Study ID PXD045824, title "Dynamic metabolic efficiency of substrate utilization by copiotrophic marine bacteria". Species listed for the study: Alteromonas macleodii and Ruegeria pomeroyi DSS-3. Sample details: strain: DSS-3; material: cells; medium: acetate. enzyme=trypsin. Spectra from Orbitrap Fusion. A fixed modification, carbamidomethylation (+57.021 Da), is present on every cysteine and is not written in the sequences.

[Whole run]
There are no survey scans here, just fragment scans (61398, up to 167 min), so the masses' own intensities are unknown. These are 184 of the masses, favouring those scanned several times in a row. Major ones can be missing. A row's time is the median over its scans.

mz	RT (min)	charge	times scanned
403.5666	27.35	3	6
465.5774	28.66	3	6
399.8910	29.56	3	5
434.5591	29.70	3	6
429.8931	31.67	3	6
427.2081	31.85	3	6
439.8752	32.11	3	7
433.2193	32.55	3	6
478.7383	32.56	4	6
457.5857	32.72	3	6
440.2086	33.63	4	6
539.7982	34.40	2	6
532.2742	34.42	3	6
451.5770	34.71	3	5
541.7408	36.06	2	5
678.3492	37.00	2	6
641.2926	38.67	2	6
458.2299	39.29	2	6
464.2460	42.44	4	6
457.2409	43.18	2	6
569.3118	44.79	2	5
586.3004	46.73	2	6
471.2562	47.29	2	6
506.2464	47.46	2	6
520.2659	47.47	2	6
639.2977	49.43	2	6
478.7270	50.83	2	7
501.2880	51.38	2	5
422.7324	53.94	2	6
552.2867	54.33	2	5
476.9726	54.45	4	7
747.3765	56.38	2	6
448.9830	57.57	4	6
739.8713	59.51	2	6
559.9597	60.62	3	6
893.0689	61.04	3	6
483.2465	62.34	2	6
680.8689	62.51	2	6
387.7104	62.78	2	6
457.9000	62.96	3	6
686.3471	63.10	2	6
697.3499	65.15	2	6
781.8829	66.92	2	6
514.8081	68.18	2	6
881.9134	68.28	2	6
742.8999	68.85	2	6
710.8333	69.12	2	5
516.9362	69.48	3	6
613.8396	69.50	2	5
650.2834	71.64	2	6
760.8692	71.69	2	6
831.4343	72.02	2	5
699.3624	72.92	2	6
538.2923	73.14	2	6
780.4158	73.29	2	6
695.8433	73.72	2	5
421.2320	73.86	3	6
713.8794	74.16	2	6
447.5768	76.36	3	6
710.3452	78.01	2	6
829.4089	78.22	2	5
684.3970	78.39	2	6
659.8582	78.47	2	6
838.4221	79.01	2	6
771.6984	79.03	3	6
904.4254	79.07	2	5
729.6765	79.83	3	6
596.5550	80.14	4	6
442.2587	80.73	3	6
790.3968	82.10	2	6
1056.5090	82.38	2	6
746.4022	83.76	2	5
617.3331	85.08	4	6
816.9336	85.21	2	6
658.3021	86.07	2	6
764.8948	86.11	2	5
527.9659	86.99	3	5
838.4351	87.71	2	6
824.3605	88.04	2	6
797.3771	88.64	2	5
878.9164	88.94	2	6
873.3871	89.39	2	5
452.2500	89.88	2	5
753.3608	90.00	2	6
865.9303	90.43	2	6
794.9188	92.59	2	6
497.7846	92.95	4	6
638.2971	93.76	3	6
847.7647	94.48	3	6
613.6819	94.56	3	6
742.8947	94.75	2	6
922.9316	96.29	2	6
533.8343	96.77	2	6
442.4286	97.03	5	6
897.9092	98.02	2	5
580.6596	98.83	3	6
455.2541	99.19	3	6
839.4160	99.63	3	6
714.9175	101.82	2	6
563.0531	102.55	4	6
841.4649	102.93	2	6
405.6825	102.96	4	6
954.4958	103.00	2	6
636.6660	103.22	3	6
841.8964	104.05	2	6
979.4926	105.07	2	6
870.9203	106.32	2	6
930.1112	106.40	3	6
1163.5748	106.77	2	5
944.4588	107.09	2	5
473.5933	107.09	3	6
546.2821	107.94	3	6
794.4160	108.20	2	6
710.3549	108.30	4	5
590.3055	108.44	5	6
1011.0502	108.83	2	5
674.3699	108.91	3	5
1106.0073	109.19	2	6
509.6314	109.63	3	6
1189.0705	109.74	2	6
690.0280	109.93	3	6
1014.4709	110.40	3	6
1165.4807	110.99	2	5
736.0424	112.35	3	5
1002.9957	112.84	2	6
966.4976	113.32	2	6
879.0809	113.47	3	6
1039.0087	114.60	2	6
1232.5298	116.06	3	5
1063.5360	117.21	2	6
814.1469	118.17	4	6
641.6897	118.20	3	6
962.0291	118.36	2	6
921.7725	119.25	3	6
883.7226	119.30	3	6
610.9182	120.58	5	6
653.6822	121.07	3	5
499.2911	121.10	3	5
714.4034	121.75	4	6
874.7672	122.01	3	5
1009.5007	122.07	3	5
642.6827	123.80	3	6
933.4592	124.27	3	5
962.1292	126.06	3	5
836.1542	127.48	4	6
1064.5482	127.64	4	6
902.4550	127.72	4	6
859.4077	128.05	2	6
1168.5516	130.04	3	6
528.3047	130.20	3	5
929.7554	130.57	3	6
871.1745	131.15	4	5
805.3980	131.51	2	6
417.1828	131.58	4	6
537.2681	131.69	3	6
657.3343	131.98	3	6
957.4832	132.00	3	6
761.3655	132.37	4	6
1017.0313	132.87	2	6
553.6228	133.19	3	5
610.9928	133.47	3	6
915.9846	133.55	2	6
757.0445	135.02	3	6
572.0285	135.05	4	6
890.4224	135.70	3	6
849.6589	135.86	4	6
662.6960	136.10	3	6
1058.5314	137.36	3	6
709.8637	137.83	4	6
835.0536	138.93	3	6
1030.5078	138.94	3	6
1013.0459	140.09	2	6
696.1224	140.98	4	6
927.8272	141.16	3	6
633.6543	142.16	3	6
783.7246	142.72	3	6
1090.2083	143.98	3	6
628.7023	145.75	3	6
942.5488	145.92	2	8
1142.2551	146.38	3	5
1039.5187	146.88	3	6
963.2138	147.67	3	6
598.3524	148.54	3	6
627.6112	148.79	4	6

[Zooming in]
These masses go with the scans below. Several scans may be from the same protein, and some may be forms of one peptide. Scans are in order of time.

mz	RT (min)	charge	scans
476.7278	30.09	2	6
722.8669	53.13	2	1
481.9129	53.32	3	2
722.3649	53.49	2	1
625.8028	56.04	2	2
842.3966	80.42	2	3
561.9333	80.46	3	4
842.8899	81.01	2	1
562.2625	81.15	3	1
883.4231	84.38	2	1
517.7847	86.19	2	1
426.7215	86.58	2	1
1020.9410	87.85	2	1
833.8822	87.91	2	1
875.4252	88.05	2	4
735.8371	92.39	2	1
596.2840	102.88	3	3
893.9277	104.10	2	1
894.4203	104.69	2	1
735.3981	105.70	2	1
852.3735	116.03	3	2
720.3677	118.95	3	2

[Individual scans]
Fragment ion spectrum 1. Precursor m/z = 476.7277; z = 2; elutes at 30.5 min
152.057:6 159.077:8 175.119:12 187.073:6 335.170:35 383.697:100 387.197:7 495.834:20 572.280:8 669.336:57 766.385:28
Possible identities:
- GEPPANPDR (confidence 99%)
Source protein: Peptidyl-prolyl cis-trans isomerase (SPO2234, Q5LR95)
Peak labels:
152.057 6 ?
159.077 8 a2+
175.119 12 y1+
187.073 6 b2+
335.170 35 y6++
383.697 100 y7++
387.197 7 y3+
495.834 20 ?
572.280 8 y5+
669.336 57 y6+
766.385 28 y7+

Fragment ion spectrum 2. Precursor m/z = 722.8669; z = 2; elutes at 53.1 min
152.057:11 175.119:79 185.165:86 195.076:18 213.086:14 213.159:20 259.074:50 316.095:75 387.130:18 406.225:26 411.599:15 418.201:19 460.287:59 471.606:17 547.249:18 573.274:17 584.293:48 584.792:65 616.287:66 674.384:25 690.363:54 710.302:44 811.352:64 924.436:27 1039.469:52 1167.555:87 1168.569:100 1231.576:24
Possible identities:
- VISGM[+15.9949]EHVDAITR at M+1 (confidence 99%)
Source protein: Peptidyl-prolyl cis-trans isomerase (SPO2234, Q5LR95)
Peak labels:
152.057 11 ?
175.119 79 y1+
185.165 86 a2+
195.076 18 ?
213.086 14 ?
213.159 20 b2+
259.074 50 ?
316.095 75 ?
387.130 18 ?
406.225 26 y7++
411.599 15 ?
418.201 19 ?
460.287 59 y4+
471.606 17 ?
547.249 18 ?
573.274 17 ?
584.293 48 y11-CH4SO++
584.792 65 b11++
616.287 66 y11++
674.384 25 y6+
690.363 54 p-CH4SO++
710.302 44 ?
811.352 64 ?
924.436 27 ?
1039.469 52 ?
1167.555 87 ?
1168.569 100 b11+
1231.576 24 y11+

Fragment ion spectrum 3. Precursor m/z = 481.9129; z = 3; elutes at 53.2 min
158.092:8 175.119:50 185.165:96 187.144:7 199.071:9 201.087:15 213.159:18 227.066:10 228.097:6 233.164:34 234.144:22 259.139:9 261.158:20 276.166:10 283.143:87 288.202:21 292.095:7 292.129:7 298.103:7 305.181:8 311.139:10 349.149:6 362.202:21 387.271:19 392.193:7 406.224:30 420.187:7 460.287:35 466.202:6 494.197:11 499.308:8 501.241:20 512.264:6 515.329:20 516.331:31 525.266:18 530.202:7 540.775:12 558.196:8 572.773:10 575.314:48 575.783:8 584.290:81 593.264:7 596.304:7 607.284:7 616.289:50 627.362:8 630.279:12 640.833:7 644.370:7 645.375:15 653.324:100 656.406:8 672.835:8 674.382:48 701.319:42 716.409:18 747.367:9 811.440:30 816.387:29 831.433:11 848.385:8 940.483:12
Possible identities:
- VISGM[+15.9949]EHVDAITR (confidence 99%)
Source protein: Peptidyl-prolyl cis-trans isomerase (SPO2234, Q5LR95)
Peak labels:
158.092 8 y1-NH3+
175.119 50 y1+
185.165 96 a2+
187.144 7 ?
199.071 9 ?
201.087 15 ?
213.159 18 b2+
227.066 10 ?
228.097 6 ?
233.164 34 ?
234.144 22 ?
259.139 9 y2-NH3+
261.158 20 ?
276.166 10 y2+
283.143 87 ?
288.202 21 ?
292.095 7 int SGM[+15.9949]
292.129 7 ?
298.103 7 ?
305.181 8 ?
311.139 10 ?
349.149 6 ?
362.202 21 ?
387.271 19 ?
392.193 7 ?
406.224 30 y7++
420.187 7 ?
460.287 35 y4+
466.202 6 ?
494.197 11 ?
499.308 8 ?
501.241 20 ?
512.264 6 ?
515.329 20 ?
516.331 31 ?
525.266 18 ?
530.202 7 ?
540.775 12 y10-CH4SO++
558.196 8 ?
572.773 10 y10++
575.314 48 y5+
575.783 8 b11-H2O++
584.290 81 y11-CH4SO++
593.264 7 ?
596.304 7 ?
607.284 7 y11-H2O++
616.289 50 y11++
627.362 8 ?
630.279 12 ?
640.833 7 y12-CH4SO++
644.370 7 ?
645.375 15 ?
653.324 100 ?
656.406 8 ?
672.835 8 y12++
674.382 48 y6+
701.319 42 ?
716.409 18 ?
747.367 9 ?
811.440 30 y7+
816.387 29 ?
831.433 11 ?
848.385 8 ?
940.483 12 y8+

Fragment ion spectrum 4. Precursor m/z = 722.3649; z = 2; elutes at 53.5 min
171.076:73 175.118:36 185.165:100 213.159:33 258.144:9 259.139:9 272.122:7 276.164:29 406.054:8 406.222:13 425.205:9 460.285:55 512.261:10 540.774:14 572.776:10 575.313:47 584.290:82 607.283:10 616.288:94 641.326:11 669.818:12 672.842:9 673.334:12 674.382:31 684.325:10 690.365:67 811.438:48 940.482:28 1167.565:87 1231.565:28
The same neutral mass as scan 3, at another charge and at about the same time. Recurring here: scan 3's y4+, y5+, y6+, y7+, y7++, y8+, y10++ and y11++.
Possible identities:
- VISGM[+15.9949]EHVDAITR (confidence 99%)
Source protein: Peptidyl-prolyl cis-trans isomerase (SPO2234, Q5LR95)
Peak labels:
171.076 73 ?
175.118 36 y1+
185.165 100 a2+
213.159 33 b2+
258.144 9 int ISG
259.139 9 y2-NH3+
272.122 7 ?
276.164 29 y2+
406.054 8 ?
406.222 13 y7++
425.205 9 ?
460.285 55 y4+
512.261 10 ?
540.774 14 y10-CH4SO++
572.776 10 y10++
575.313 47 y5+
584.290 82 y11-CH4SO++
607.283 10 y11-H2O++
616.288 94 y11++
641.326 11 ?
669.818 12 ?
672.842 9 ?
673.334 12 ?
674.382 31 y6+
684.325 10 ?
690.365 67 p-CH4SO++
811.438 48 y7+
940.482 28 y8+
1167.565 87 y11-CH4SO+
1231.565 28 y11+

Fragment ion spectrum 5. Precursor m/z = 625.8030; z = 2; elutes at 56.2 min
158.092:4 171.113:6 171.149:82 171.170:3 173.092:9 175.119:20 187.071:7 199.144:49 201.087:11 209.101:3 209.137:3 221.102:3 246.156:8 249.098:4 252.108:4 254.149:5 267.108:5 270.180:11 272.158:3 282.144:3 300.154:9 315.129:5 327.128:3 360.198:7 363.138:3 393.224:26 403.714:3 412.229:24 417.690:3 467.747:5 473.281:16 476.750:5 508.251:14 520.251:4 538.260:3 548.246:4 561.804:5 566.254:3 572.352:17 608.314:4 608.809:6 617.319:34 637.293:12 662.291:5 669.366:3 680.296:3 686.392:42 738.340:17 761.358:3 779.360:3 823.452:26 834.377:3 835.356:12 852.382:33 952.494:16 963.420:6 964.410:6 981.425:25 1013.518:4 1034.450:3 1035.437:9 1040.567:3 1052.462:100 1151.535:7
Possible identities:
- VVAENTEDFAR (confidence 99%)
Source protein: Transcriptional regulator, AsnC family (SPO0223, Q5LX17)
Peak labels:
158.092 4 y1-NH3+
171.113 6 int VA
171.149 82 a2+
171.170 3 ?
173.092 9 int AE-CO
175.119 20 y1+
187.071 7 ?
199.144 49 b2+
201.087 11 int AE
209.101 3 ?
209.137 3 ?
221.102 3 ?
246.156 8 y2+
249.098 4 ?
252.108 4 ?
254.149 5 ?
267.108 5 ?
270.180 11 b3+
272.158 3 ?
282.144 3 ?
300.154 9 ?
315.129 5 int AEN
327.128 3 ?
360.198 7 ?
363.138 3 ?
393.224 26 y3+
403.714 3 ?
412.229 24 ?
417.690 3 y7-H2O++
467.747 5 ?
473.281 16 ?
476.750 5 ?
508.251 14 y4+
520.251 4 ?
538.260 3 ?
548.246 4 ?
561.804 5 ?
566.254 3 ?
572.352 17 ?
608.314 4 ?
608.809 6 ?
617.319 34 ?
637.293 12 y5+
662.291 5 ?
669.366 3 ?
680.296 3 ?
686.392 42 ?
738.340 17 y6+
761.358 3 ?
779.360 3 ?
823.452 26 ?
834.377 3 y7-H2O+
835.356 12 y7-NH3+
852.382 33 y7+
952.494 16 ?
963.420 6 y8-H2O+
964.410 6 ?
981.425 25 y8+
1013.518 4 ?
1034.450 3 y9-H2O+
1035.437 9 y9-NH3+
1040.567 3 ?
1052.462 100 y9+
1151.535 7 y10+
Probably co-isolated: EGIEHNVLNAR (2+), giving b2+ 187.071, b3+ 300.154, y3+ 360.198, y4+ 473.281, b5+ 566.254, y5+ 572.352, b6+ 680.296, y6+ 686.392, y7+ 823.452, y8+ 952.494

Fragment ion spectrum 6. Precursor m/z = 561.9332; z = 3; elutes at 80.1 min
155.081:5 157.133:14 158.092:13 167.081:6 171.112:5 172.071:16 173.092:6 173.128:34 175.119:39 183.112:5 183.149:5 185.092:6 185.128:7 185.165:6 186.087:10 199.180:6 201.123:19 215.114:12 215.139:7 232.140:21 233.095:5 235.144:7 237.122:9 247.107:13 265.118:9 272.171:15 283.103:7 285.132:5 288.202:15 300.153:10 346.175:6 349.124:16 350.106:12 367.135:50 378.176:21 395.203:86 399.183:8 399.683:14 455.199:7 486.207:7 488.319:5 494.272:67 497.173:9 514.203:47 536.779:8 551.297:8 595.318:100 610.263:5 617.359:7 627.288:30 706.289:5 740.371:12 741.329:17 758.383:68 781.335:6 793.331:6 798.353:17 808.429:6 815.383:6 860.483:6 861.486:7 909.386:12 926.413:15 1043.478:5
Possible identities:
- DNHFLNGQYTVYGR (confidence 99%)
Source protein: Peptidyl-prolyl cis-trans isomerase (SPO2234, Q5LR95)
Peak labels:
155.081 5 ?
157.133 14 ?
158.092 13 y1-NH3+
167.081 6 ?
171.112 5 ?
172.071 16 int NG
173.092 6 ?
173.128 34 int TV-CO
175.119 39 y1+
183.112 5 int TV-H2O
183.149 5 ?
185.092 6 ?
185.128 7 ?
185.165 6 ?
186.087 10 int GQ
199.180 6 ?
201.123 19 int TV
215.114 12 y2-NH3+
215.139 7 ?
232.140 21 y2+
233.095 5 ?
235.144 7 ?
237.122 9 int YT-CO
247.107 13 int YT-H2O
265.118 9 int YT
272.171 15 ?
283.103 7 ?
285.132 5 int HF
288.202 15 ?
300.153 10 ?
346.175 6 ?
349.124 16 b3-H2O+
350.106 12 b3-NH3+
367.135 50 b3+
378.176 21 y3-NH3+
395.203 86 y3+
399.183 8 ?
399.683 14 b7++
455.199 7 b8-NH3++
486.207 7 a4+
488.319 5 ?
494.272 67 y4+
497.173 9 b4-NH3+
514.203 47 b4+
536.779 8 ?
551.297 8 ?
595.318 100 y5+
610.263 5 b5-NH3+
617.359 7 ?
627.288 30 b5+
706.289 5 ?
740.371 12 y6-H2O+
741.329 17 b6+
758.383 68 y6+
781.335 6 ?
793.331 6 ?
798.353 17 b7+
808.429 6 ?
815.383 6 ?
860.483 6 ?
861.486 7 ?
909.386 12 b8-NH3+
926.413 15 b8+
1043.478 5 ?

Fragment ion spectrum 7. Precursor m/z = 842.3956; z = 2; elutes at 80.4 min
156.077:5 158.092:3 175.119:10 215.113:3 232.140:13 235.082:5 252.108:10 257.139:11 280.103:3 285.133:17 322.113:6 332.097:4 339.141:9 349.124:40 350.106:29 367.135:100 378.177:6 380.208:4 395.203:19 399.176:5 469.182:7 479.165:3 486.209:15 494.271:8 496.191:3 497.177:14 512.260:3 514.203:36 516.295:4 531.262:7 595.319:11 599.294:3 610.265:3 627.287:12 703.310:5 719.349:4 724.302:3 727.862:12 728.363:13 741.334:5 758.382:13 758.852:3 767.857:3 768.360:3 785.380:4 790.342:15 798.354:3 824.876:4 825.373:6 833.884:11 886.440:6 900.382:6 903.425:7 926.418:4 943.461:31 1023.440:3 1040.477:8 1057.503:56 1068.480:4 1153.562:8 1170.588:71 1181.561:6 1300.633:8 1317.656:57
The same neutral mass as scan 6, in a different charge state and at about the same time. The peaks in common include that scan's b7+, b8+, y1+, y2+, y3+, y4+, y5+ and y6+.
Possible identities:
- DNHFLNGQYTVYGR (confidence 99%)
Source protein: Peptidyl-prolyl cis-trans isomerase (SPO2234, Q5LR95)
Peak labels:
156.077 5 ?
158.092 3 y1-NH3+
175.119 10 y1+
215.113 3 y2-NH3+
232.140 13 y2+
235.082 5 ?
252.108 10 int NH
257.139 11 int HF-CO
280.103 3 ?
285.133 17 int HF
322.113 6 ?
332.097 4 ?
339.141 9 a3+
349.124 40 b3-H2O+
350.106 29 b3-NH3+
367.135 100 b3+
378.177 6 y3-NH3+
380.208 4 ?
395.203 19 y3+
399.176 5 int NHF
469.182 7 ?
479.165 3 ?
486.209 15 a4+
494.271 8 y4+
496.191 3 b4-H2O+
497.177 14 b4-NH3+
512.260 3 int NHFL
514.203 36 b4+
516.295 4 ?
531.262 7 ?
595.319 11 y5+
599.294 3 a5+
610.265 3 b5-NH3+
627.287 12 b5+
703.310 5 ?
719.349 4 y12-NH3++
724.302 3 b6-NH3+
727.862 12 y12++
728.363 13 y12++ M+1
741.334 5 b6+
758.382 13 y6+
758.852 3 ?
767.857 3 ?
768.360 3 ?
785.380 4 ?
790.342 15 ?
798.354 3 b7+
824.876 4 ?
825.373 6 ?
833.884 11 p-NH3++
886.440 6 y7+
900.382 6 ?
903.425 7 ?
926.418 4 b8+
943.461 31 y8+
1023.440 3 ?
1040.477 8 y9-NH3+
1057.503 56 y9+
1068.480 4 ?
1153.562 8 y10-NH3+
1170.588 71 y10+
1181.561 6 ?
1300.633 8 y11-NH3+
1317.656 57 y11+

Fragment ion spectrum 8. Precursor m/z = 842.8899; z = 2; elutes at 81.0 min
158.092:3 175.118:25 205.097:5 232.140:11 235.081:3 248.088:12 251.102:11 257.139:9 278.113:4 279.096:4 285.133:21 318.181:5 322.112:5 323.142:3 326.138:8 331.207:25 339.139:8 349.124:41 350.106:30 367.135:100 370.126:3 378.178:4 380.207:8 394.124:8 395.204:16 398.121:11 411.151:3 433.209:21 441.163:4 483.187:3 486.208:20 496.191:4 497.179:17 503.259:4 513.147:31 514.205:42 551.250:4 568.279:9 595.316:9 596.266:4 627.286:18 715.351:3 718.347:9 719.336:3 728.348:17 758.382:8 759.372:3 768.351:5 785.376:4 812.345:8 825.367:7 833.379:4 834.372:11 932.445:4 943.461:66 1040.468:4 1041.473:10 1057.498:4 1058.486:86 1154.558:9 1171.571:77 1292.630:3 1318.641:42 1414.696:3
Compared with scan 6, this peptide measures about 0.99 Da heavier. The peaks in common include that scan's b3+, b4+, b5+, y1+, y2+, y3+, y5+ and y6+.
Possible identities:
- DNHFLN[+0.9840]GQYTVYGR (confidence 99%)
Source protein: Peptidyl-prolyl cis-trans isomerase (SPO2234, Q5LR95)
Peak labels:
158.092 3 y1-NH3+
175.118 25 y1+
205.097 5 ?
232.140 11 y2+
235.081 3 ?
248.088 12 ?
251.102 11 ?
257.139 9 int HF-CO
278.113 4 ?
279.096 4 ?
285.133 21 int HF
318.181 5 ?
322.112 5 ?
323.142 3 ?
326.138 8 ?
331.207 25 ?
339.139 8 a3+
349.124 41 b3-H2O+
350.106 30 b3-NH3+
367.135 100 b3+
370.126 3 ?
378.178 4 y3-NH3+
380.207 8 ?
394.124 8 ?
395.204 16 y3+
398.121 11 ?
411.151 3 ?
433.209 21 int FLN[+0.9840]G
441.163 4 ?
483.187 3 ?
486.208 20 a4+
496.191 4 b4-H2O+
497.179 17 b4-NH3+
503.259 4 ?
513.147 31 ?
514.205 42 b4+
551.250 4 ?
568.279 9 ?
595.316 9 y5+
596.266 4 ?
627.286 18 b5+
715.351 3 ?
718.347 9 ?
719.336 3 ?
728.348 17 y12++
758.382 8 y6+
759.372 3 ?
768.351 5 ?
785.376 4 y13++
812.345 8 ?
825.367 7 ?
833.379 4 ?
834.372 11 p-NH3++
932.445 4 ?
943.461 66 y8+
1040.468 4 y9-H2O+
1041.473 10 y9-NH3+
1057.498 4 ?
1058.486 86 y9+
1154.558 9 y10-NH3+
1171.571 77 y10+
1292.630 3 ?
1318.641 42 y11+
1414.696 3 ?

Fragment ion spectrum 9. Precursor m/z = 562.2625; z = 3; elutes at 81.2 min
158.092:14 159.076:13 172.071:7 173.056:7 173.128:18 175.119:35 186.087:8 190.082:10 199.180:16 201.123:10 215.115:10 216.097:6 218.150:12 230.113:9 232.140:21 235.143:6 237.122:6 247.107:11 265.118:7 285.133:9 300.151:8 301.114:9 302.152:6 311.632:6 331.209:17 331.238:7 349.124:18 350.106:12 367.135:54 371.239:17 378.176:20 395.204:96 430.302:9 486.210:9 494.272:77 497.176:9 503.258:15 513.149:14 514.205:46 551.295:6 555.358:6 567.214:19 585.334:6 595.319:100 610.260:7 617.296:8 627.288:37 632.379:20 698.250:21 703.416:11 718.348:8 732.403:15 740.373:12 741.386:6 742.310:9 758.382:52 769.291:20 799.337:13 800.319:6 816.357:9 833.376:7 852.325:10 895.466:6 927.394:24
Same neutral mass as scan 8, at another charge and at about the same time. Recurring here: scan 8's b3+, b4+, b5+, y1+, y2+, y3+, y5+ and y6+.
Possible identities:
- DNHFLN[+0.9840]GQYTVYGR (confidence 98%)
Source protein: Peptidyl-prolyl cis-trans isomerase (SPO2234, Q5LR95)
Peak labels:
158.092 14 y1-NH3+
159.076 13 ?
172.071 7 ?
173.056 7 int N[+0.9840]G
173.128 18 int TV-CO
175.119 35 y1+
186.087 8 int GQ
190.082 10 ?
199.180 16 ?
201.123 10 int TV
215.115 10 y2-NH3+
216.097 6 ?
218.150 12 ?
230.113 9 ?
232.140 21 y2+
235.143 6 ?
237.122 6 int YT-CO
247.107 11 int YT-H2O
265.118 7 int YT
285.133 9 int HF
300.151 8 ?
301.114 9 int N[+0.9840]GQ
302.152 6 ?
311.632 6 ?
331.209 17 ?
331.238 7 ?
349.124 18 b3-H2O+
350.106 12 b3-NH3+
367.135 54 b3+
371.239 17 ?
378.176 20 y3-NH3+
395.204 96 y3+
430.302 9 ?
486.210 9 a4+
494.272 77 y4+
497.176 9 b4-NH3+
503.258 15 ?
513.149 14 ?
514.205 46 b4+
551.295 6 ?
555.358 6 ?
567.214 19 ?
585.334 6 ?
595.319 100 y5+
610.260 7 b5-NH3+
617.296 8 ?
627.288 37 b5+
632.379 20 ?
698.250 21 ?
703.416 11 ?
718.348 8 ?
732.403 15 ?
740.373 12 y6-H2O+
741.386 6 ?
742.310 9 b6+
758.382 52 y6+
769.291 20 ?
799.337 13 b7+
800.319 6 ?
816.357 9 ?
833.376 7 ?
852.325 10 ?
895.466 6 ?
927.394 24 b8+

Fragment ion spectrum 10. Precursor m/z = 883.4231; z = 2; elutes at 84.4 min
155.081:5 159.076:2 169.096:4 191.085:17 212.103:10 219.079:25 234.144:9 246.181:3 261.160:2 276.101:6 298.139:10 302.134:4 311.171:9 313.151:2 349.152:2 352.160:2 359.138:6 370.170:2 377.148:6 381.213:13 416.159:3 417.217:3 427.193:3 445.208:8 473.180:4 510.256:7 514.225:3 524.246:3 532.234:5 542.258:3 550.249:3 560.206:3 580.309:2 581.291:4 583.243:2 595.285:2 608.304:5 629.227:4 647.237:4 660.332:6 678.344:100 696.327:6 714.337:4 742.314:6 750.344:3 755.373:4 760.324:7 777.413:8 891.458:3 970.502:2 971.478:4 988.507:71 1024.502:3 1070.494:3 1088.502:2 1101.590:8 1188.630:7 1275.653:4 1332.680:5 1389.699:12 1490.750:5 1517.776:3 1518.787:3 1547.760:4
Possible identities:
- M[+15.9949]AGTGGSSLPNVPAEFSK (confidence 99%)
Source protein: Peptidyl-prolyl cis-trans isomerase (SPO2234, Q5LR95)
Peak labels:
155.081 5 b2-CH4SO+
159.076 2 int GT
169.096 4 int PA
191.085 17 a2+
212.103 10 b3-CH4SO+
219.079 25 b2+
234.144 9 y2+
246.181 3 ?
261.160 2 ?
276.101 6 b3+
298.139 10 int PAE
302.134 4 ?
311.171 9 int PNV
313.151 2 b4-CH4SO+
349.152 2 a4+
352.160 2 ?
359.138 6 b4-H2O+
370.170 2 b5-CH4SO+
377.148 6 b4+
381.213 13 y3+
416.159 3 b5-H2O+
417.217 3 ?
427.193 3 b6-CH4SO+
445.208 8 int PAEF
473.180 4 b6-H2O+
510.256 7 y4+
514.225 3 b7-CH4SO+
524.246 3 ?
532.234 5 ?
542.258 3 ?
550.249 3 ?
560.206 3 b7-H2O+
580.309 2 ?
581.291 4 y5+
583.243 2 ?
595.285 2 ?
608.304 5 int PNVPAE
629.227 4 ?
647.237 4 ?
660.332 6 y6-H2O+
678.344 100 y6+
696.327 6 ?
714.337 4 b9-CH4SO+
742.314 6 ?
750.344 3 ?
755.373 4 ?
760.324 7 b9-H2O+
777.413 8 y7+
891.458 3 y8+
970.502 2 y9-H2O+
971.478 4 y9-NH3+
988.507 71 y9+
1024.502 3 b12-CH4SO+
1070.494 3 b12-H2O+
1088.502 2 b12+
1101.590 8 y10+
1188.630 7 y11+
1275.653 4 y12+
1332.680 5 y13+
1389.699 12 y14+
1490.750 5 y15+
1517.776 3 ?
1518.787 3 ?
1547.760 4 y16+

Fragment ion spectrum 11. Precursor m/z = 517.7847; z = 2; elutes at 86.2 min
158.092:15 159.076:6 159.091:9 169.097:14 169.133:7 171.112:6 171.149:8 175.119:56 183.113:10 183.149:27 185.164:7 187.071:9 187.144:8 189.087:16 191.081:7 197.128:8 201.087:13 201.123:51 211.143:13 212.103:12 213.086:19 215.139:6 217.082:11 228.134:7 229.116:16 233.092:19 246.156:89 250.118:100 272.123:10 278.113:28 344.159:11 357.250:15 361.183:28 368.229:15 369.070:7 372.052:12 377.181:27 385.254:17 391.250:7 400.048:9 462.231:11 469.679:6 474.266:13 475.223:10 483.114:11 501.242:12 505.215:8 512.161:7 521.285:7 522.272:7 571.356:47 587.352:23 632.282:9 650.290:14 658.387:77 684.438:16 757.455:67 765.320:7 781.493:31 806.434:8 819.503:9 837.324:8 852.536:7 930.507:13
Possible identities:
- NYVALLDAR (confidence 99%)
Source protein: Transcriptional regulator, AsnC family (SPO0223, Q5LX17)
Peak labels:
158.092 15 y1-NH3+
159.076 6 int DA-CO
159.091 9 ?
169.097 14 ?
169.133 7 ?
171.112 6 int VA
171.149 8 ?
175.119 56 y1+
183.113 10 ?
183.149 27 ?
185.164 7 ?
187.071 9 int DA
187.144 8 ?
189.087 16 ?
191.081 7 ?
197.128 8 ?
201.087 13 ?
201.123 51 int LD-CO
211.143 13 ?
212.103 12 ?
213.086 19 ?
215.139 6 ?
217.082 11 ?
228.134 7 ?
229.116 16 int LD
233.092 19 ?
246.156 89 y2+
250.118 100 a2+
272.123 10 ?
278.113 28 b2+
344.159 11 y3-NH3+
357.250 15 ?
361.183 28 y3+
368.229 15 ?
369.070 7 ?
372.052 12 ?
377.181 27 b3+
385.254 17 ?
391.250 7 ?
400.048 9 ?
462.231 11 ?
469.679 6 ?
474.266 13 y4+
475.223 10 ?
483.114 11 ?
501.242 12 ?
505.215 8 ?
512.161 7 ?
521.285 7 ?
522.272 7 ?
571.356 47 ?
587.352 23 y5+
632.282 9 ?
650.290 14 ?
658.387 77 y6+
684.438 16 ?
757.455 67 y7+
765.320 7 ?
781.493 31 ?
806.434 8 ?
819.503 9 ?
837.324 8 ?
852.536 7 ?
930.507 13 ?

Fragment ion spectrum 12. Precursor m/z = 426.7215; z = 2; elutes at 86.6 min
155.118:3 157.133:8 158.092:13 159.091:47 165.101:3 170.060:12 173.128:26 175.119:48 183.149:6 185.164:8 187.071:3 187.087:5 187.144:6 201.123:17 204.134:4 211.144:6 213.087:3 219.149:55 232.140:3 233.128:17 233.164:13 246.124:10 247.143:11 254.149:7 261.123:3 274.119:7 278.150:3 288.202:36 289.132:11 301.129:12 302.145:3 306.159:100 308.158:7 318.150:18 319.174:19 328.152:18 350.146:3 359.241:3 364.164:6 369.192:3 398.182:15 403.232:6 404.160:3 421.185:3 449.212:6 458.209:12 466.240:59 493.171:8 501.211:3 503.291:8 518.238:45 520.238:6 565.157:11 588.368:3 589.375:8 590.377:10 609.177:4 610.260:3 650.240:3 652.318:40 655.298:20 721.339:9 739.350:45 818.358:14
Possible identities:
- LSWFSGR (confidence 99%)
Source protein: Uncharacterized protein (SPO2843, Q5LPK5)
Peak labels:
155.118 3 ?
157.133 8 ?
158.092 13 y1-NH3+
159.091 47 imm. W
165.101 3 ?
170.060 12 ?
173.128 26 a2+
175.119 48 y1+
183.149 6 ?
185.164 8 ?
187.071 3 ?
187.087 5 ?
187.144 6 ?
201.123 17 b2+
204.134 4 ?
211.144 6 ?
213.087 3 ?
219.149 55 ?
232.140 3 y2+
233.128 17 ?
233.164 13 ?
246.124 10 ?
247.143 11 ?
254.149 7 ?
261.123 3 ?
274.119 7 ?
278.150 3 ?
288.202 36 ?
289.132 11 ?
301.129 12 ?
302.145 3 y3-NH3+
306.159 100 ?
308.158 7 ?
318.150 18 y5-NH3++
319.174 19 y3+
328.152 18 ?
350.146 3 ?
359.241 3 ?
364.164 6 ?
369.192 3 b3-H2O+
398.182 15 ?
403.232 6 ?
404.160 3 ?
421.185 3 ?
449.212 6 y4-NH3+
458.209 12 ?
466.240 59 y4+
493.171 8 ?
501.211 3 ?
503.291 8 ?
518.238 45 ?
520.238 6 ?
565.157 11 ?
588.368 3 ?
589.375 8 ?
590.377 10 ?
609.177 4 ?
610.260 3 ?
650.240 3 ?
652.318 40 y5+
655.298 20 ?
721.339 9 y6-H2O+
739.350 45 y6+
818.358 14 ?
Probably co-isolated: FVLPYHPDMR (3+), giving b2+ 247.143, y2+ 306.159, y3+ 421.185, y4+ 518.238, y5+ 655.298, y6+ 818.358

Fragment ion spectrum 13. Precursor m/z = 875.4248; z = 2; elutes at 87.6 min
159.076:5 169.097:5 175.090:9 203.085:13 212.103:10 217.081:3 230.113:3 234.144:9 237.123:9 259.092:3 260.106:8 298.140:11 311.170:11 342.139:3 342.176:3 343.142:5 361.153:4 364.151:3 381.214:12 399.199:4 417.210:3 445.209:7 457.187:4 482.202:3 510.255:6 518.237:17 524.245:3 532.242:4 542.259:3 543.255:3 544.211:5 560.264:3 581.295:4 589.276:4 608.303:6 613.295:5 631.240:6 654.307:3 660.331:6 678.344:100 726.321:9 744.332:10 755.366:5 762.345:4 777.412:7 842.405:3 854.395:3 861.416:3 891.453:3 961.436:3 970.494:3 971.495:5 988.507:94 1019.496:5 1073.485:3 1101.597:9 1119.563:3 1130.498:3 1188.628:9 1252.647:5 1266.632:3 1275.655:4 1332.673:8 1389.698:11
Compared with scan 10, this peptide measures about 16.00 Da lighter. The peaks in common include that scan's y7+, y8+, y9+, y10+, y11+, y12+, y13+ and y14+. Moved by the same mass: that scan's b2+ to 203.085, b3+ to 260.106, b4+ to 361.153.
Possible identities:
- MAGTGGSSLPNVPAEFSK (confidence 99%)
Source protein: Peptidyl-prolyl cis-trans isomerase (SPO2234, Q5LR95)
Peak labels:
159.076 5 int GT
169.097 5 int PA
175.090 9 a2+
203.085 13 b2+
212.103 10 int PN
217.081 3 ?
230.113 3 int AGT
234.144 9 y2+
237.123 9 ?
259.092 3 ?
260.106 8 b3+
298.140 11 int PAE
311.170 11 int PNV
342.139 3 ?
342.176 3 ?
343.142 5 b4-H2O+
361.153 4 b4+
364.151 3 int EFS
381.214 12 y3+
399.199 4 ?
417.210 3 ?
445.209 7 int PAEF
457.187 4 b6-H2O+
482.202 3 ?
510.255 6 y4+
518.237 17 ?
524.245 3 ?
532.242 4 int PAEFS
542.259 3 ?
543.255 3 ?
544.211 5 ?
560.264 3 ?
581.295 4 y5+
589.276 4 ?
608.303 6 int PNVPAE
613.295 5 ?
631.240 6 ?
654.307 3 ?
660.331 6 y6-H2O+
678.344 100 y6+
726.321 9 ?
744.332 10 b9-H2O+
755.366 5 ?
762.345 4 b9+
777.412 7 y7+
842.405 3 ?
854.395 3 ?
861.416 3 ?
891.453 3 y8+
961.436 3 ?
970.494 3 y9-H2O+
971.495 5 ?
988.507 94 y9+
1019.496 5 ?
1073.485 3 ?
1101.597 9 y10+
1119.563 3 ?
1130.498 3 ?
1188.628 9 y11+
1252.647 5 ?
1266.632 3 ?
1275.655 4 y12+
1332.673 8 y13+
1389.698 11 y14+
Probably co-isolated: EELQSERPIIGIAQTGSDIAPCNK (3+), giving b2+ 259.092, y4+ 518.237, y5+ 589.276, y9+ 961.436, b11+ 1252.647

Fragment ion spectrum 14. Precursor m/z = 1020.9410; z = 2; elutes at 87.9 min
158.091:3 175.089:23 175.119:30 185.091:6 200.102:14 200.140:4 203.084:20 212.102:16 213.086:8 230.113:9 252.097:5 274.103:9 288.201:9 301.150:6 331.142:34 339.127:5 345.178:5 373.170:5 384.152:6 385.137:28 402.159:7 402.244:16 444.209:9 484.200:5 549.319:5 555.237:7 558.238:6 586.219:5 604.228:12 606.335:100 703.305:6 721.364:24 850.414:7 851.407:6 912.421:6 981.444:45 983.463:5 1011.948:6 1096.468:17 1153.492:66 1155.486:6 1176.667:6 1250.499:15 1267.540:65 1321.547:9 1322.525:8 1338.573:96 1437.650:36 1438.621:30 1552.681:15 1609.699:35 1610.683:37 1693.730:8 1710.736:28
Possible identities:
- MAQTGDVANGDMEDGFNIR (confidence 99%)
Source protein: Peptidyl-prolyl cis-trans isomerase (SPO2234, Q5LR95)
Peak labels:
158.091 3 y1-NH3+
175.089 23 a2+
175.119 30 y1+
185.091 6 ?
200.102 14 int AQ
200.140 4 ?
203.084 20 b2+
212.102 16 int QT-H2O
213.086 8 ?
230.113 9 int QT
252.097 5 ?
274.103 9 int TGD
288.201 9 y2+
301.150 6 int AQT
331.142 34 b3+
339.127 5 ?
345.178 5 ?
373.170 5 int TGDV
384.152 6 ?
385.137 28 ?
402.159 7 int QTGD
402.244 16 y3+
444.209 9 ?
484.200 5 ?
549.319 5 y4+
555.237 7 ?
558.238 6 ?
586.219 5 b6-H2O+
604.228 12 b6+
606.335 100 y5+
703.305 6 b7+
721.364 24 y6+
850.414 7 y7+
851.407 6 ?
912.421 6 ?
981.444 45 y8+
983.463 5 ?
1011.948 6 p-H2O++
1096.468 17 y9+
1153.492 66 y10+
1155.486 6 ?
1176.667 6 ?
1250.499 15 y11-NH3+
1267.540 65 y11+
1321.547 9 y12-NH3+
1322.525 8 ?
1338.573 96 y12+
1437.650 36 y13+
1438.621 30 ?
1552.681 15 y14+
1609.699 35 y15+
1610.683 37 ?
1693.730 8 y16-NH3+
1710.736 28 y16+

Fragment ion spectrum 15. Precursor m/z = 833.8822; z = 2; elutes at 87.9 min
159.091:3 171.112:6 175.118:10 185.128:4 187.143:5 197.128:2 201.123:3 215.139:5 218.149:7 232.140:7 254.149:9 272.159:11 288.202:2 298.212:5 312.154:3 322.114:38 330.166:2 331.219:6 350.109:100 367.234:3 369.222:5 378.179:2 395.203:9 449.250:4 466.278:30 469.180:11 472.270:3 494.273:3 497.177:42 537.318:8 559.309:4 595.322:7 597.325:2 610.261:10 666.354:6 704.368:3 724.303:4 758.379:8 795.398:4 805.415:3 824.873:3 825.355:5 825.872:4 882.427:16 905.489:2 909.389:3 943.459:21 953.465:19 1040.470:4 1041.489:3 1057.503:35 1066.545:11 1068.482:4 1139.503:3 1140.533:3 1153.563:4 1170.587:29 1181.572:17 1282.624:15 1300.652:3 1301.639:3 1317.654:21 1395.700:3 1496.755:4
Compared with scan 7, this peptide measures about 17.03 Da lighter. Recurring here: scan 7's y3+, y4+, y5+, y6+, y8+, y9+, y10+ and y11+. Shifted by that mass: that scan's b3+ to 350.109, b4+ to 497.177, b5+ to 610.261, b6+ to 724.303, b8+ to 909.389.
Possible identities:
- DN[-17.0265]HFLNGQYTVYGR (confidence 70%)
- none of these (confidence 30%)
Source protein: Peptidyl-prolyl cis-trans isomerase (SPO2234, Q5LR95), if the peptide is right
Peak labels:
159.091 3 ?
171.112 6 ?
175.118 10 y1+
185.128 4 ?
187.143 5 ?
197.128 2 ?
201.123 3 int TV
215.139 5 ?
218.149 7 ?
232.140 7 y2+
254.149 9 ?
272.159 11 ?
288.202 2 ?
298.212 5 ?
312.154 3 ?
322.114 38 a3+
330.166 2 ?
331.219 6 ?
350.109 100 b3+
367.234 3 ?
369.222 5 ?
378.179 2 y3-NH3+
395.203 9 y3+
449.250 4 ?
466.278 30 ?
469.180 11 a4+
472.270 3 ?
494.273 3 y4+
497.177 42 b4+
537.318 8 ?
559.309 4 ?
595.322 7 y5+
597.325 2 ?
610.261 10 b5+
666.354 6 ?
704.368 3 ?
724.303 4 b6+
758.379 8 y6+
795.398 4 ?
805.415 3 ?
824.873 3 p-H2O++
825.355 5 ?
825.872 4 ?
882.427 16 ?
905.489 2 ?
909.389 3 b8+
943.459 21 y8+
953.465 19 ?
1040.470 4 y9-NH3+
1041.489 3 ?
1057.503 35 y9+
1066.545 11 ?
1068.482 4 ?
1139.503 3 ?
1140.533 3 ?
1153.563 4 y10-NH3+
1170.587 29 y10+
1181.572 17 ?
1282.624 15 ?
1300.652 3 ?
1301.639 3 ?
1317.654 21 y11+
1395.700 3 ?
1496.755 4 ?

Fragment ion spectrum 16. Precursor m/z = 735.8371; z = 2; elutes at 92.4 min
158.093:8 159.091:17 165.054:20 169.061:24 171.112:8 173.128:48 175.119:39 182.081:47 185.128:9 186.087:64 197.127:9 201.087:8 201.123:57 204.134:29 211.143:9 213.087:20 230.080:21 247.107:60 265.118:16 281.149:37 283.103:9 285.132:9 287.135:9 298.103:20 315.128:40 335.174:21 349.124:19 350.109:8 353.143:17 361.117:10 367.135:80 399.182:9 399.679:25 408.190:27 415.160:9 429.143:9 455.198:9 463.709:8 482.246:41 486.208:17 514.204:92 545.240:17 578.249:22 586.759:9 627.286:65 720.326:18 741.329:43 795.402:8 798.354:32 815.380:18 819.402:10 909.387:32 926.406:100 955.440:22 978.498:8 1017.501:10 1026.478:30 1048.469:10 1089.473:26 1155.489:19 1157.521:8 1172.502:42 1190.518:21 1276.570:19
Compared with scan 7, the neutral mass is about 213.12 Da lighter. The peaks in common include scan 7's b3+, b4+, b5+, b6+, b7+ and b8+. Shifted by that mass: scan 7's y3+ to 182.081 (y1+ here), y4+ to 281.149 (y2+ here).
Possible identities:
- DNHFLNGQYTVY (confidence 99%)
Source protein: Peptidyl-prolyl cis-trans isomerase (SPO2234, Q5LR95)
Peak labels:
158.093 8 int GQ-CO
159.091 17 ?
165.054 20 ?
169.061 24 ?
171.112 8 ?
173.128 48 int TV-CO
175.119 39 ?
182.081 47 y1+
185.128 9 ?
186.087 64 int GQ
197.127 9 ?
201.087 8 ?
201.123 57 int TV
204.134 29 ?
211.143 9 ?
213.087 20 ?
230.080 21 b2+
247.107 60 int YT-H2O
265.118 16 int YT
281.149 37 y2+
283.103 9 ?
285.132 9 int HF
287.135 9 ?
298.103 20 ?
315.128 40 ?
335.174 21 ?
349.124 19 b3-H2O+
350.109 8 b3-NH3+
353.143 17 ?
361.117 10 ?
367.135 80 b3+
399.182 9 ?
399.679 25 b7++
408.190 27 ?
415.160 9 ?
429.143 9 ?
455.198 9 b8-NH3++
463.709 8 b8++
482.246 41 ?
486.208 17 a4+
514.204 92 b4+
545.240 17 b9++
578.249 22 ?
586.759 9 b10-H2O++
627.286 65 b5+
720.326 18 ?
741.329 43 b6+
795.402 8 ?
798.354 32 b7+
815.380 18 ?
819.402 10 ?
909.387 32 b8-NH3+
926.406 100 b8+
955.440 22 ?
978.498 8 ?
1017.501 10 ?
1026.478 30 ?
1048.469 10 ?
1089.473 26 b9+
1155.489 19 ?
1157.521 8 ?
1172.502 42 b10-H2O+
1190.518 21 b10+
1276.570 19 ?

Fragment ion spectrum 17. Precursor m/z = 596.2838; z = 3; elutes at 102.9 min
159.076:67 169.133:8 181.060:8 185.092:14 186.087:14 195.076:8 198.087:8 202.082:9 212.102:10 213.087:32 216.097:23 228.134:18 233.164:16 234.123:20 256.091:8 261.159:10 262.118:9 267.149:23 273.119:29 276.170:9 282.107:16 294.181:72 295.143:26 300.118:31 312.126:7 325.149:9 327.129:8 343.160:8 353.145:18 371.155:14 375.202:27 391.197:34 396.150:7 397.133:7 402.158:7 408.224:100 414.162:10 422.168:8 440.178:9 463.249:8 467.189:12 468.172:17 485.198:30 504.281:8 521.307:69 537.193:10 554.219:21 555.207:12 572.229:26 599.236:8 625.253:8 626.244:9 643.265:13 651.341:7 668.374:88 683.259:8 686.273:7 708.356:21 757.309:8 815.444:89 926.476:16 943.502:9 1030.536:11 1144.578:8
Possible identities:
- SANPDSANSQFFINFK (confidence 99%)
Source protein: Peptidyl-prolyl cis-trans isomerase (SPO2234, Q5LR95)
Peak labels:
159.076 67 b2+
169.133 8 ?
181.060 8 ?
185.092 14 int PD-CO
186.087 14 int AN
195.076 8 ?
198.087 8 int SQ-H2O
202.082 9 int NS
212.102 10 int NP
213.087 32 int PD
216.097 23 int SQ
228.134 18 int IN
233.164 16 ?
234.123 20 int NF-CO
256.091 8 b3-NH3+
261.159 10 y4++
262.118 9 int NF
267.149 23 int FF-CO
273.119 29 b3+
276.170 9 y2-H2O+
282.107 16 int PDS-H2O
294.181 72 y2+
295.143 26 int FF
300.118 31 int PDS
312.126 7 ?
325.149 9 ?
327.129 8 int NPD
343.160 8 ?
353.145 18 b4-NH3+
371.155 14 int PDSA
375.202 27 int FIN
391.197 34 y3-NH3+
396.150 7 ?
397.133 7 ?
402.158 7 ?
408.224 100 y3+
414.162 10 int NPDS
422.168 8 ?
440.178 9 ?
463.249 8 ?
467.189 12 b5-H2O+
468.172 17 b5-NH3+
485.198 30 b5+
504.281 8 y4-NH3+
521.307 69 y4+
537.193 10 ?
554.219 21 b6-H2O+
555.207 12 b6-NH3+
572.229 26 b6+
599.236 8 ?
625.253 8 b7-H2O+
626.244 9 b7-NH3+
643.265 13 b7+
651.341 7 ?
668.374 88 y5+
683.259 8 ?
686.273 7 ?
708.356 21 ?
757.309 8 b8+
815.444 89 y6+
926.476 16 y7-NH3+
943.502 9 y7+
1030.536 11 y8+
1144.578 8 y9+

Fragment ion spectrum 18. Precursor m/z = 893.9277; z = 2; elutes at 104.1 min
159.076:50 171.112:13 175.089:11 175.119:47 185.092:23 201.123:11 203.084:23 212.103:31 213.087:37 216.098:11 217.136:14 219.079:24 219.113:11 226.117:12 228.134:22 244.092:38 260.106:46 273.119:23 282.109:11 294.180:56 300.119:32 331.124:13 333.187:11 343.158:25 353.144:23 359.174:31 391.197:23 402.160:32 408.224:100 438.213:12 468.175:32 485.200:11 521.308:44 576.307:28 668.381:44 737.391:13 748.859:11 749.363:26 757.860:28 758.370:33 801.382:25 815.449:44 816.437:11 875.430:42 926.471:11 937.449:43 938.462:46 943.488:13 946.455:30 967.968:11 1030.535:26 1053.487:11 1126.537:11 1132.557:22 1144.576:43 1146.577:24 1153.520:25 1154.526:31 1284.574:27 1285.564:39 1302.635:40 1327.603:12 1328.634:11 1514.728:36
The same neutral mass as scan 17, in a different charge state. Recurring here: that scan's b5+, y2+, y3+, y4+, y5+, y6+, y8+ and y9+.
Possible identities:
- SANPDSANSQFFINFK (confidence 90%)
Source protein: Peptidyl-prolyl cis-trans isomerase (SPO2234, Q5LR95)
Peak labels:
159.076 50 b2+
171.112 13 ?
175.089 11 ?
175.119 47 ?
185.092 23 ?
201.123 11 ?
203.084 23 ?
212.103 31 ?
213.087 37 ?
216.098 11 ?
217.136 14 ?
219.079 24 ?
219.113 11 ?
226.117 12 ?
228.134 22 ?
244.092 38 ?
260.106 46 ?
273.119 23 b3+
282.109 11 int PDS-H2O
294.180 56 y2+
300.119 32 int PDS
331.124 13 ?
333.187 11 ?
343.158 25 ?
353.144 23 b4-NH3+
359.174 31 ?
391.197 23 y3-NH3+
402.160 32 ?
408.224 100 y3+
438.213 12 ?
468.175 32 b5-NH3+
485.200 11 b5+
521.308 44 y4+
576.307 28 ?
668.381 44 y5+
737.391 13 ?
748.859 11 y13-H2O++
749.363 26 y13-NH3++
757.860 28 y13++
758.370 33 ?
801.382 25 ?
815.449 44 y6+
816.437 11 ?
875.430 42 ?
926.471 11 y7-NH3+
937.449 43 ?
938.462 46 ?
943.488 13 ?
946.455 30 ?
967.968 11 ?
1030.535 26 y8+
1053.487 11 ?
1126.537 11 ?
1132.557 22 ?
1144.576 43 y9+
1146.577 24 ?
1153.520 25 ?
1154.526 31 ?
1284.574 27 ?
1285.564 39 ?
1302.635 40 y11+
1327.603 12 ?
1328.634 11 ?
1514.728 36 y13+

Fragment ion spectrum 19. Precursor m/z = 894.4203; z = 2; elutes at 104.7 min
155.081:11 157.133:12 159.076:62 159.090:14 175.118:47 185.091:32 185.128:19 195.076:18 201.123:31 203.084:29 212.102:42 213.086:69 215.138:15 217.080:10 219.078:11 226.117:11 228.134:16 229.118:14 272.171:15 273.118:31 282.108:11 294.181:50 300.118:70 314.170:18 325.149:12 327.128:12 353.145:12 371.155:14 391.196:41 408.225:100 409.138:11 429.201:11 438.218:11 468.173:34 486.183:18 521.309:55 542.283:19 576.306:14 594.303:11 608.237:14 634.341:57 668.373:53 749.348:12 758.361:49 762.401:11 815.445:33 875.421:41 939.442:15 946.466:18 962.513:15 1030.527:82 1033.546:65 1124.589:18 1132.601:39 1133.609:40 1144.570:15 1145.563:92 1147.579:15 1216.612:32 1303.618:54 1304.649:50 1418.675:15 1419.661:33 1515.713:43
Compared with scan 18, the neutral mass is about 0.99 Da heavier. Recurring here: scan 18's b2+, b3+, y2+, y3+, y4+, y5+, y6+ and y8+. Shifted by that mass, divided by the ion's charge: scan 18's y9+ to 1145.563, y11+ to 1303.618, y13+ to 1515.713, y13++ to 758.361.
Possible identities:
- SANPDSAN[+0.9840]SQFFINFK (confidence 90%)
Source protein: Peptidyl-prolyl cis-trans isomerase (SPO2234, Q5LR95)
Peak labels:
155.081 11 ?
157.133 12 ?
159.076 62 b2+
159.090 14 ?
175.118 47 ?
185.091 32 int PD-CO
185.128 19 ?
195.076 18 ?
201.123 31 ?
203.084 29 ?
212.102 42 int NP
213.086 69 int PD
215.138 15 ?
217.080 10 ?
219.078 11 ?
226.117 11 ?
228.134 16 int IN
229.118 14 ?
272.171 15 ?
273.118 31 b3+
282.108 11 int PDS-H2O
294.181 50 y2+
300.118 70 int PDS
314.170 18 ?
325.149 12 ?
327.128 12 int NPD
353.145 12 b4-NH3+
371.155 14 int PDSA
391.196 41 y3-NH3+
408.225 100 y3+
409.138 11 ?
429.201 11 ?
438.218 11 ?
468.173 34 b5-NH3+
486.183 18 int PDSAN[+0.9840]
521.309 55 y4+
542.283 19 ?
576.306 14 ?
594.303 11 ?
608.237 14 ?
634.341 57 ?
668.373 53 y5+
749.348 12 y13-H2O++
758.361 49 y13++
762.401 11 ?
815.445 33 y6+
875.421 41 ?
939.442 15 ?
946.466 18 ?
962.513 15 ?
1030.527 82 y8+
1033.546 65 ?
1124.589 18 ?
1132.601 39 ?
1133.609 40 ?
1144.570 15 ?
1145.563 92 y9+
1147.579 15 ?
1216.612 32 y10+
1303.618 54 y11+
1304.649 50 ?
1418.675 15 y12+
1419.661 33 ?
1515.713 43 y13+

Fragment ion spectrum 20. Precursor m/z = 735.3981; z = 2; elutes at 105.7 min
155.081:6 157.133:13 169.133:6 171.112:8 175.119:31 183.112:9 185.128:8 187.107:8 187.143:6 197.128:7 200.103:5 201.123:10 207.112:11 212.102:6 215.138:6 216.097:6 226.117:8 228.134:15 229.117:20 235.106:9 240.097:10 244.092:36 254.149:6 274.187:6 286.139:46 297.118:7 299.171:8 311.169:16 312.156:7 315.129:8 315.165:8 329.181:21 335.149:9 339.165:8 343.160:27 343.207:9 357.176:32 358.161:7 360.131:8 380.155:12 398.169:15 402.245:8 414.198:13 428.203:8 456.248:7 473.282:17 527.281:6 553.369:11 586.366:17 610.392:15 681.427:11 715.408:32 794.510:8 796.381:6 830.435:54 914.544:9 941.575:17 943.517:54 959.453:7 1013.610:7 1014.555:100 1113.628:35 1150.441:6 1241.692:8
Possible identities:
- LDGAVALDEIAQVR (confidence 99%)
Source protein: Uncharacterized protein (SPO2843, Q5LPK5)
Peak labels:
155.081 6 ?
157.133 13 int AL-CO
169.133 6 ?
171.112 8 int AV
175.119 31 y1+
183.112 9 ?
185.128 8 int AL
187.107 8 ?
187.143 6 ?
197.128 7 ?
200.103 5 int AQ
201.123 10 a2+
207.112 11 ?
212.102 6 ?
215.138 6 ?
216.097 6 ?
226.117 8 ?
228.134 15 int QV
229.117 20 b2+
235.106 9 ?
240.097 10 ?
244.092 36 int DGA
254.149 6 ?
274.187 6 y2+
286.139 46 b3+
297.118 7 ?
299.171 8 int AQV
311.169 16 ?
312.156 7 ?
315.129 8 ?
315.165 8 ?
329.181 21 a4+
335.149 9 ?
339.165 8 b4-H2O+
343.160 27 int DGAV
343.207 9 ?
357.176 32 b4+
358.161 7 int LDE
360.131 8 ?
380.155 12 ?
398.169 15 ?
402.245 8 y3+
414.198 13 ?
428.203 8 ?
456.248 7 b5+
473.282 17 y4+
527.281 6 b6+
553.369 11 ?
586.366 17 y5+
610.392 15 ?
681.427 11 ?
715.408 32 y6+
794.510 8 ?
796.381 6 ?
830.435 54 y7+
914.544 9 ?
941.575 17 ?
943.517 54 y8+
959.453 7 ?
1013.610 7 ?
1014.555 100 y9+
1113.628 35 y10+
1150.441 6 ?
1241.692 8 y12+

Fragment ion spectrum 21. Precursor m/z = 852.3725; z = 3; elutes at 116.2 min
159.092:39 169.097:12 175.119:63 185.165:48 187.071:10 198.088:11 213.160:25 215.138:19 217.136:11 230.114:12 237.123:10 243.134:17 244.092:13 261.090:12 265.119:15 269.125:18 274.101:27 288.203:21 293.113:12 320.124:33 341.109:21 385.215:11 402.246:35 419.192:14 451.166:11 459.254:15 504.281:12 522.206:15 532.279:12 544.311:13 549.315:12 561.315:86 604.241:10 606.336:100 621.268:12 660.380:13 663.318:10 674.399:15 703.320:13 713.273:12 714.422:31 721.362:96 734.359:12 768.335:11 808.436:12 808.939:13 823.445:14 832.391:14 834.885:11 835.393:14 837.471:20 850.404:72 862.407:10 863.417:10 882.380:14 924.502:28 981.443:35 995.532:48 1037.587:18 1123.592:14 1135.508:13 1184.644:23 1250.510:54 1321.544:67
Relative to scan 14, the neutral mass is about 514.23 Da heavier. Shared peaks include scan 14's y1+, y2+, y3+, y4+, y5+, y6+, y7+ and y8+.
Possible identities:
- VIDGFMAQTGDVAN[-17.0265]GDMEDGFNIR (confidence 70%)
- none of these (confidence 30%)
Source protein: Peptidyl-prolyl cis-trans isomerase (SPO2234, Q5LR95), if the peptide is right
Peak labels:
159.092 39 ?
169.097 12 ?
175.119 63 y1+
185.165 48 a2+
187.071 10 ?
198.088 11 ?
213.160 25 b2+
215.138 19 ?
217.136 11 ?
230.114 12 int QT
237.123 10 ?
243.134 17 ?
244.092 13 ?
261.090 12 int ME
265.119 15 ?
269.125 18 ?
274.101 27 int TGD
288.203 21 y2+
293.113 12 ?
320.124 33 int DGF
341.109 21 int AN[-17.0265]GD
385.215 11 ?
402.246 35 y3+
419.192 14 ?
451.166 11 int DGFM
459.254 15 ?
504.281 12 a5+
522.206 15 ?
532.279 12 b5+
544.311 13 ?
549.315 12 y4+
561.315 86 ?
604.241 10 ?
606.336 100 y5+
621.268 12 ?
660.380 13 ?
663.318 10 b6+
674.399 15 ?
703.320 13 ?
713.273 12 ?
714.422 31 ?
721.362 96 y6+
734.359 12 b7+
768.335 11 ?
808.436 12 ?
808.939 13 ?
823.445 14 ?
832.391 14 y7-H2O+
834.885 11 ?
835.393 14 ?
837.471 20 ?
850.404 72 y7+
862.407 10 b8+
863.417 10 b8+ M+1
882.380 14 ?
924.502 28 ?
981.443 35 y8+
995.532 48 ?
1037.587 18 ?
1123.592 14 ?
1135.508 13 b11+
1184.644 23 ?
1250.510 54 y11+
1321.544 67 y12+

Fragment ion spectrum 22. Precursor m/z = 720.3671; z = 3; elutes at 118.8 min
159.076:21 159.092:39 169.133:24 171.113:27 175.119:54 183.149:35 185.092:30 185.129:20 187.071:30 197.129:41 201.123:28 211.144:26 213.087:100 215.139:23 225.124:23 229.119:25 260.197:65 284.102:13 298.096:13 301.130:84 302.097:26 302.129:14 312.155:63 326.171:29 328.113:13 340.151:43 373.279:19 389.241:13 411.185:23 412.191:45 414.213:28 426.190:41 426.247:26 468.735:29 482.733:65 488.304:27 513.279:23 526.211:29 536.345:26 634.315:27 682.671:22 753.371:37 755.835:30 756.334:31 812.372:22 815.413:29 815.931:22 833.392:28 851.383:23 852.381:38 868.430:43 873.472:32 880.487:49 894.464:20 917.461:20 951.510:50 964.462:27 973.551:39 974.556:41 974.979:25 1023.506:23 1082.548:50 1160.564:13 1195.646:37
Possible identities:
- IPDVLECHLMAGTADYILK (confidence 99%)
Source protein: Transcriptional regulator, AsnC family (SPO0223, Q5LX17)
Peak labels:
159.076 21 ?
159.092 39 ?
169.133 24 ?
171.113 27 ?
175.119 54 ?
183.149 35 a2+
185.092 30 ?
185.129 20 ?
187.071 30 ?
197.129 41 ?
201.123 28 ?
211.144 26 b2+
213.087 100 ?
215.139 23 ?
225.124 23 ?
229.119 25 ?
260.197 65 y2+
284.102 13 ?
298.096 13 ?
301.130 84 ?
302.097 26 ?
302.129 14 ?
312.155 63 int PDV
326.171 29 b3+
328.113 13 ?
340.151 43 ?
373.279 19 y3+
389.241 13 ?
411.185 23 ?
412.191 45 ?
414.213 28 ?
426.190 41 ?
426.247 26 ?
468.735 29 ?
482.733 65 b8++
488.304 27 ?
513.279 23 ?
526.211 29 ?
536.345 26 y4+
634.315 27 ?
682.671 22 y18+++
753.371 37 ?
755.835 30 ?
756.334 31 ?
812.372 22 b15++
815.413 29 ?
815.931 22 ?
833.392 28 ?
851.383 23 ?
852.381 38 ?
868.430 43 ?
873.472 32 ?
880.487 49 y8+
894.464 20 ?
917.461 20 y16++
951.510 50 y9+
964.462 27 b8+
973.551 39 ?
974.556 41 ?
974.979 25 y17++
1023.506 23 y18++
1082.548 50 y10+
1160.564 13 ?
1195.646 37 y11+

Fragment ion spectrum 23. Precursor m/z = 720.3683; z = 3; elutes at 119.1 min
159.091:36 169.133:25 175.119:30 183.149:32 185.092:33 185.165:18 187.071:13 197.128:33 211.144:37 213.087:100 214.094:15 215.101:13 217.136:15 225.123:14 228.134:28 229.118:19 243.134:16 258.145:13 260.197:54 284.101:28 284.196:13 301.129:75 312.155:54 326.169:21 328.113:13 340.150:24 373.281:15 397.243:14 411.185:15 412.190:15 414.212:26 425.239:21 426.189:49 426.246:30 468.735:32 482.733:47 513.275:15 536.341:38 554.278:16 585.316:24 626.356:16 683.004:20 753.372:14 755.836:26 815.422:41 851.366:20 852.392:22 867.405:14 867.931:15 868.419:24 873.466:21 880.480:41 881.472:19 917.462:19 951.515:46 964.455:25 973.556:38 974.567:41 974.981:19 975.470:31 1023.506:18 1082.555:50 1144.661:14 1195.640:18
The same precursor as scan 22 and at about the same time. Shared peaks include that scan's y4+, y8+, y9+, y10+, y11+, y16++, y17++ and y18++.
Possible identities:
- IPDVLECHLMAGTADYILK (confidence 99%)
Source protein: Transcriptional regulator, AsnC family (SPO0223, Q5LX17)
Peak labels:
159.091 36 ?
169.133 25 ?
175.119 30 ?
183.149 32 a2+
185.092 33 ?
185.165 18 ?
187.071 13 ?
197.128 33 ?
211.144 37 b2+
213.087 100 ?
214.094 15 ?
215.101 13 ?
217.136 15 ?
225.123 14 ?
228.134 28 ?
229.118 19 ?
243.134 16 ?
258.145 13 ?
260.197 54 y2+
284.101 28 ?
284.196 13 ?
301.129 75 ?
312.155 54 int PDV
326.169 21 b3+
328.113 13 ?
340.150 24 ?
373.281 15 y3+
397.243 14 a4+
411.185 15 ?
412.190 15 ?
414.212 26 ?
425.239 21 b4+
426.189 49 ?
426.246 30 ?
468.735 32 ?
482.733 47 b8++
513.275 15 ?
536.341 38 y4+
554.278 16 int PDVLE
585.316 24 ?
626.356 16 ?
683.004 20 ?
753.372 14 ?
755.836 26 ?
815.422 41 ?
851.366 20 ?
852.392 22 ?
867.405 14 ?
867.931 15 y15++
868.419 24 ?
873.466 21 ?
880.480 41 y8+
881.472 19 ?
917.462 19 y16++
951.515 46 y9+
964.455 25 b8+
973.556 38 ?
974.567 41 ?
974.981 19 y17++
975.470 31 ?
1023.506 18 y18++
1082.555 50 y10+
1144.661 14 ?
1195.640 18 y11+

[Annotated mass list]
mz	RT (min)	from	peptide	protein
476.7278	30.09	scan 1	GEPPANPDR	Peptidyl-prolyl cis-trans isomerase (Q5LR95)
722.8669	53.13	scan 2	VISGM[+15.9949]EHVDAITR at M+1	Peptidyl-prolyl cis-trans isomerase (Q5LR95)
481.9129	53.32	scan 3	VISGM[+15.9949]EHVDAITR	Peptidyl-prolyl cis-trans isomerase (Q5LR95)
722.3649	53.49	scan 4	VISGM[+15.9949]EHVDAITR	Peptidyl-prolyl cis-trans isomerase (Q5LR95)
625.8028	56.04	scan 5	VVAENTEDFAR	Transcriptional regulator, AsnC family (Q5LX17)
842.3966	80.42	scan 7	DNHFLNGQYTVYGR	Peptidyl-prolyl cis-trans isomerase (Q5LR95)
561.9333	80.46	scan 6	DNHFLNGQYTVYGR	Peptidyl-prolyl cis-trans isomerase (Q5LR95)
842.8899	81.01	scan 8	DNHFLN[+0.9840]GQYTVYGR	Peptidyl-prolyl cis-trans isomerase (Q5LR95)
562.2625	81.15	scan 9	DNHFLN[+0.9840]GQYTVYGR	Peptidyl-prolyl cis-trans isomerase (Q5LR95)
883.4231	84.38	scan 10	M[+15.9949]AGTGGSSLPNVPAEFSK	Peptidyl-prolyl cis-trans isomerase (Q5LR95)
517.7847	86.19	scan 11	NYVALLDAR	Transcriptional regulator, AsnC family (Q5LX17)
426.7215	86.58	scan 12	LSWFSGR	Uncharacterized protein (Q5LPK5)
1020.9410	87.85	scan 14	MAQTGDVANGDMEDGFNIR	Peptidyl-prolyl cis-trans isomerase (Q5LR95)
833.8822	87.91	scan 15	DN[-17.0265]HFLNGQYTVYGR (uncertain)	Peptidyl-prolyl cis-trans isomerase (Q5LR95), if the peptide is right
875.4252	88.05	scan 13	MAGTGGSSLPNVPAEFSK	Peptidyl-prolyl cis-trans isomerase (Q5LR95)
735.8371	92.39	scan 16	DNHFLNGQYTVY	Peptidyl-prolyl cis-trans isomerase (Q5LR95)
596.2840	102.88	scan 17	SANPDSANSQFFINFK	Peptidyl-prolyl cis-trans isomerase (Q5LR95)
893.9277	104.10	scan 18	SANPDSANSQFFINFK	Peptidyl-prolyl cis-trans isomerase (Q5LR95)
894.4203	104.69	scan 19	SANPDSAN[+0.9840]SQFFINFK	Peptidyl-prolyl cis-trans isomerase (Q5LR95)
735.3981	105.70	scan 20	LDGAVALDEIAQVR	Uncharacterized protein (Q5LPK5)
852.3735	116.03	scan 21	VIDGFMAQTGDVAN[-17.0265]GDMEDGFNIR (uncertain)	Peptidyl-prolyl cis-trans isomerase (Q5LR95), if the peptide is right
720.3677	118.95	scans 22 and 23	IPDVLECHLMAGTADYILK	Transcriptional regulator, AsnC family (Q5LX17)

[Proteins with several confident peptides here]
- Scans 1, 2, 3, 4, 6, 7, 8, 9, 10, 13, 14, 16, 17, 18 and 19: 7 peptides of Peptidyl-prolyl cis-trans isomerase (SPO2234, Q5LR95). These scans cover residues 58-94 and 107-158 of its 168 residues. Scans 15 and 21 may belong here too.
- Scans 5, 11, 22 and 23: 3 peptides of Transcriptional regulator, AsnC family (SPO0223, Q5LX17). These scans cover residues 51-59 and 91-120 of its 152 residues.
- Scans 12 and 20: 2 peptides of Uncharacterized protein (SPO2843, Q5LPK5). These scans cover residues 86-106 of its 159 residues.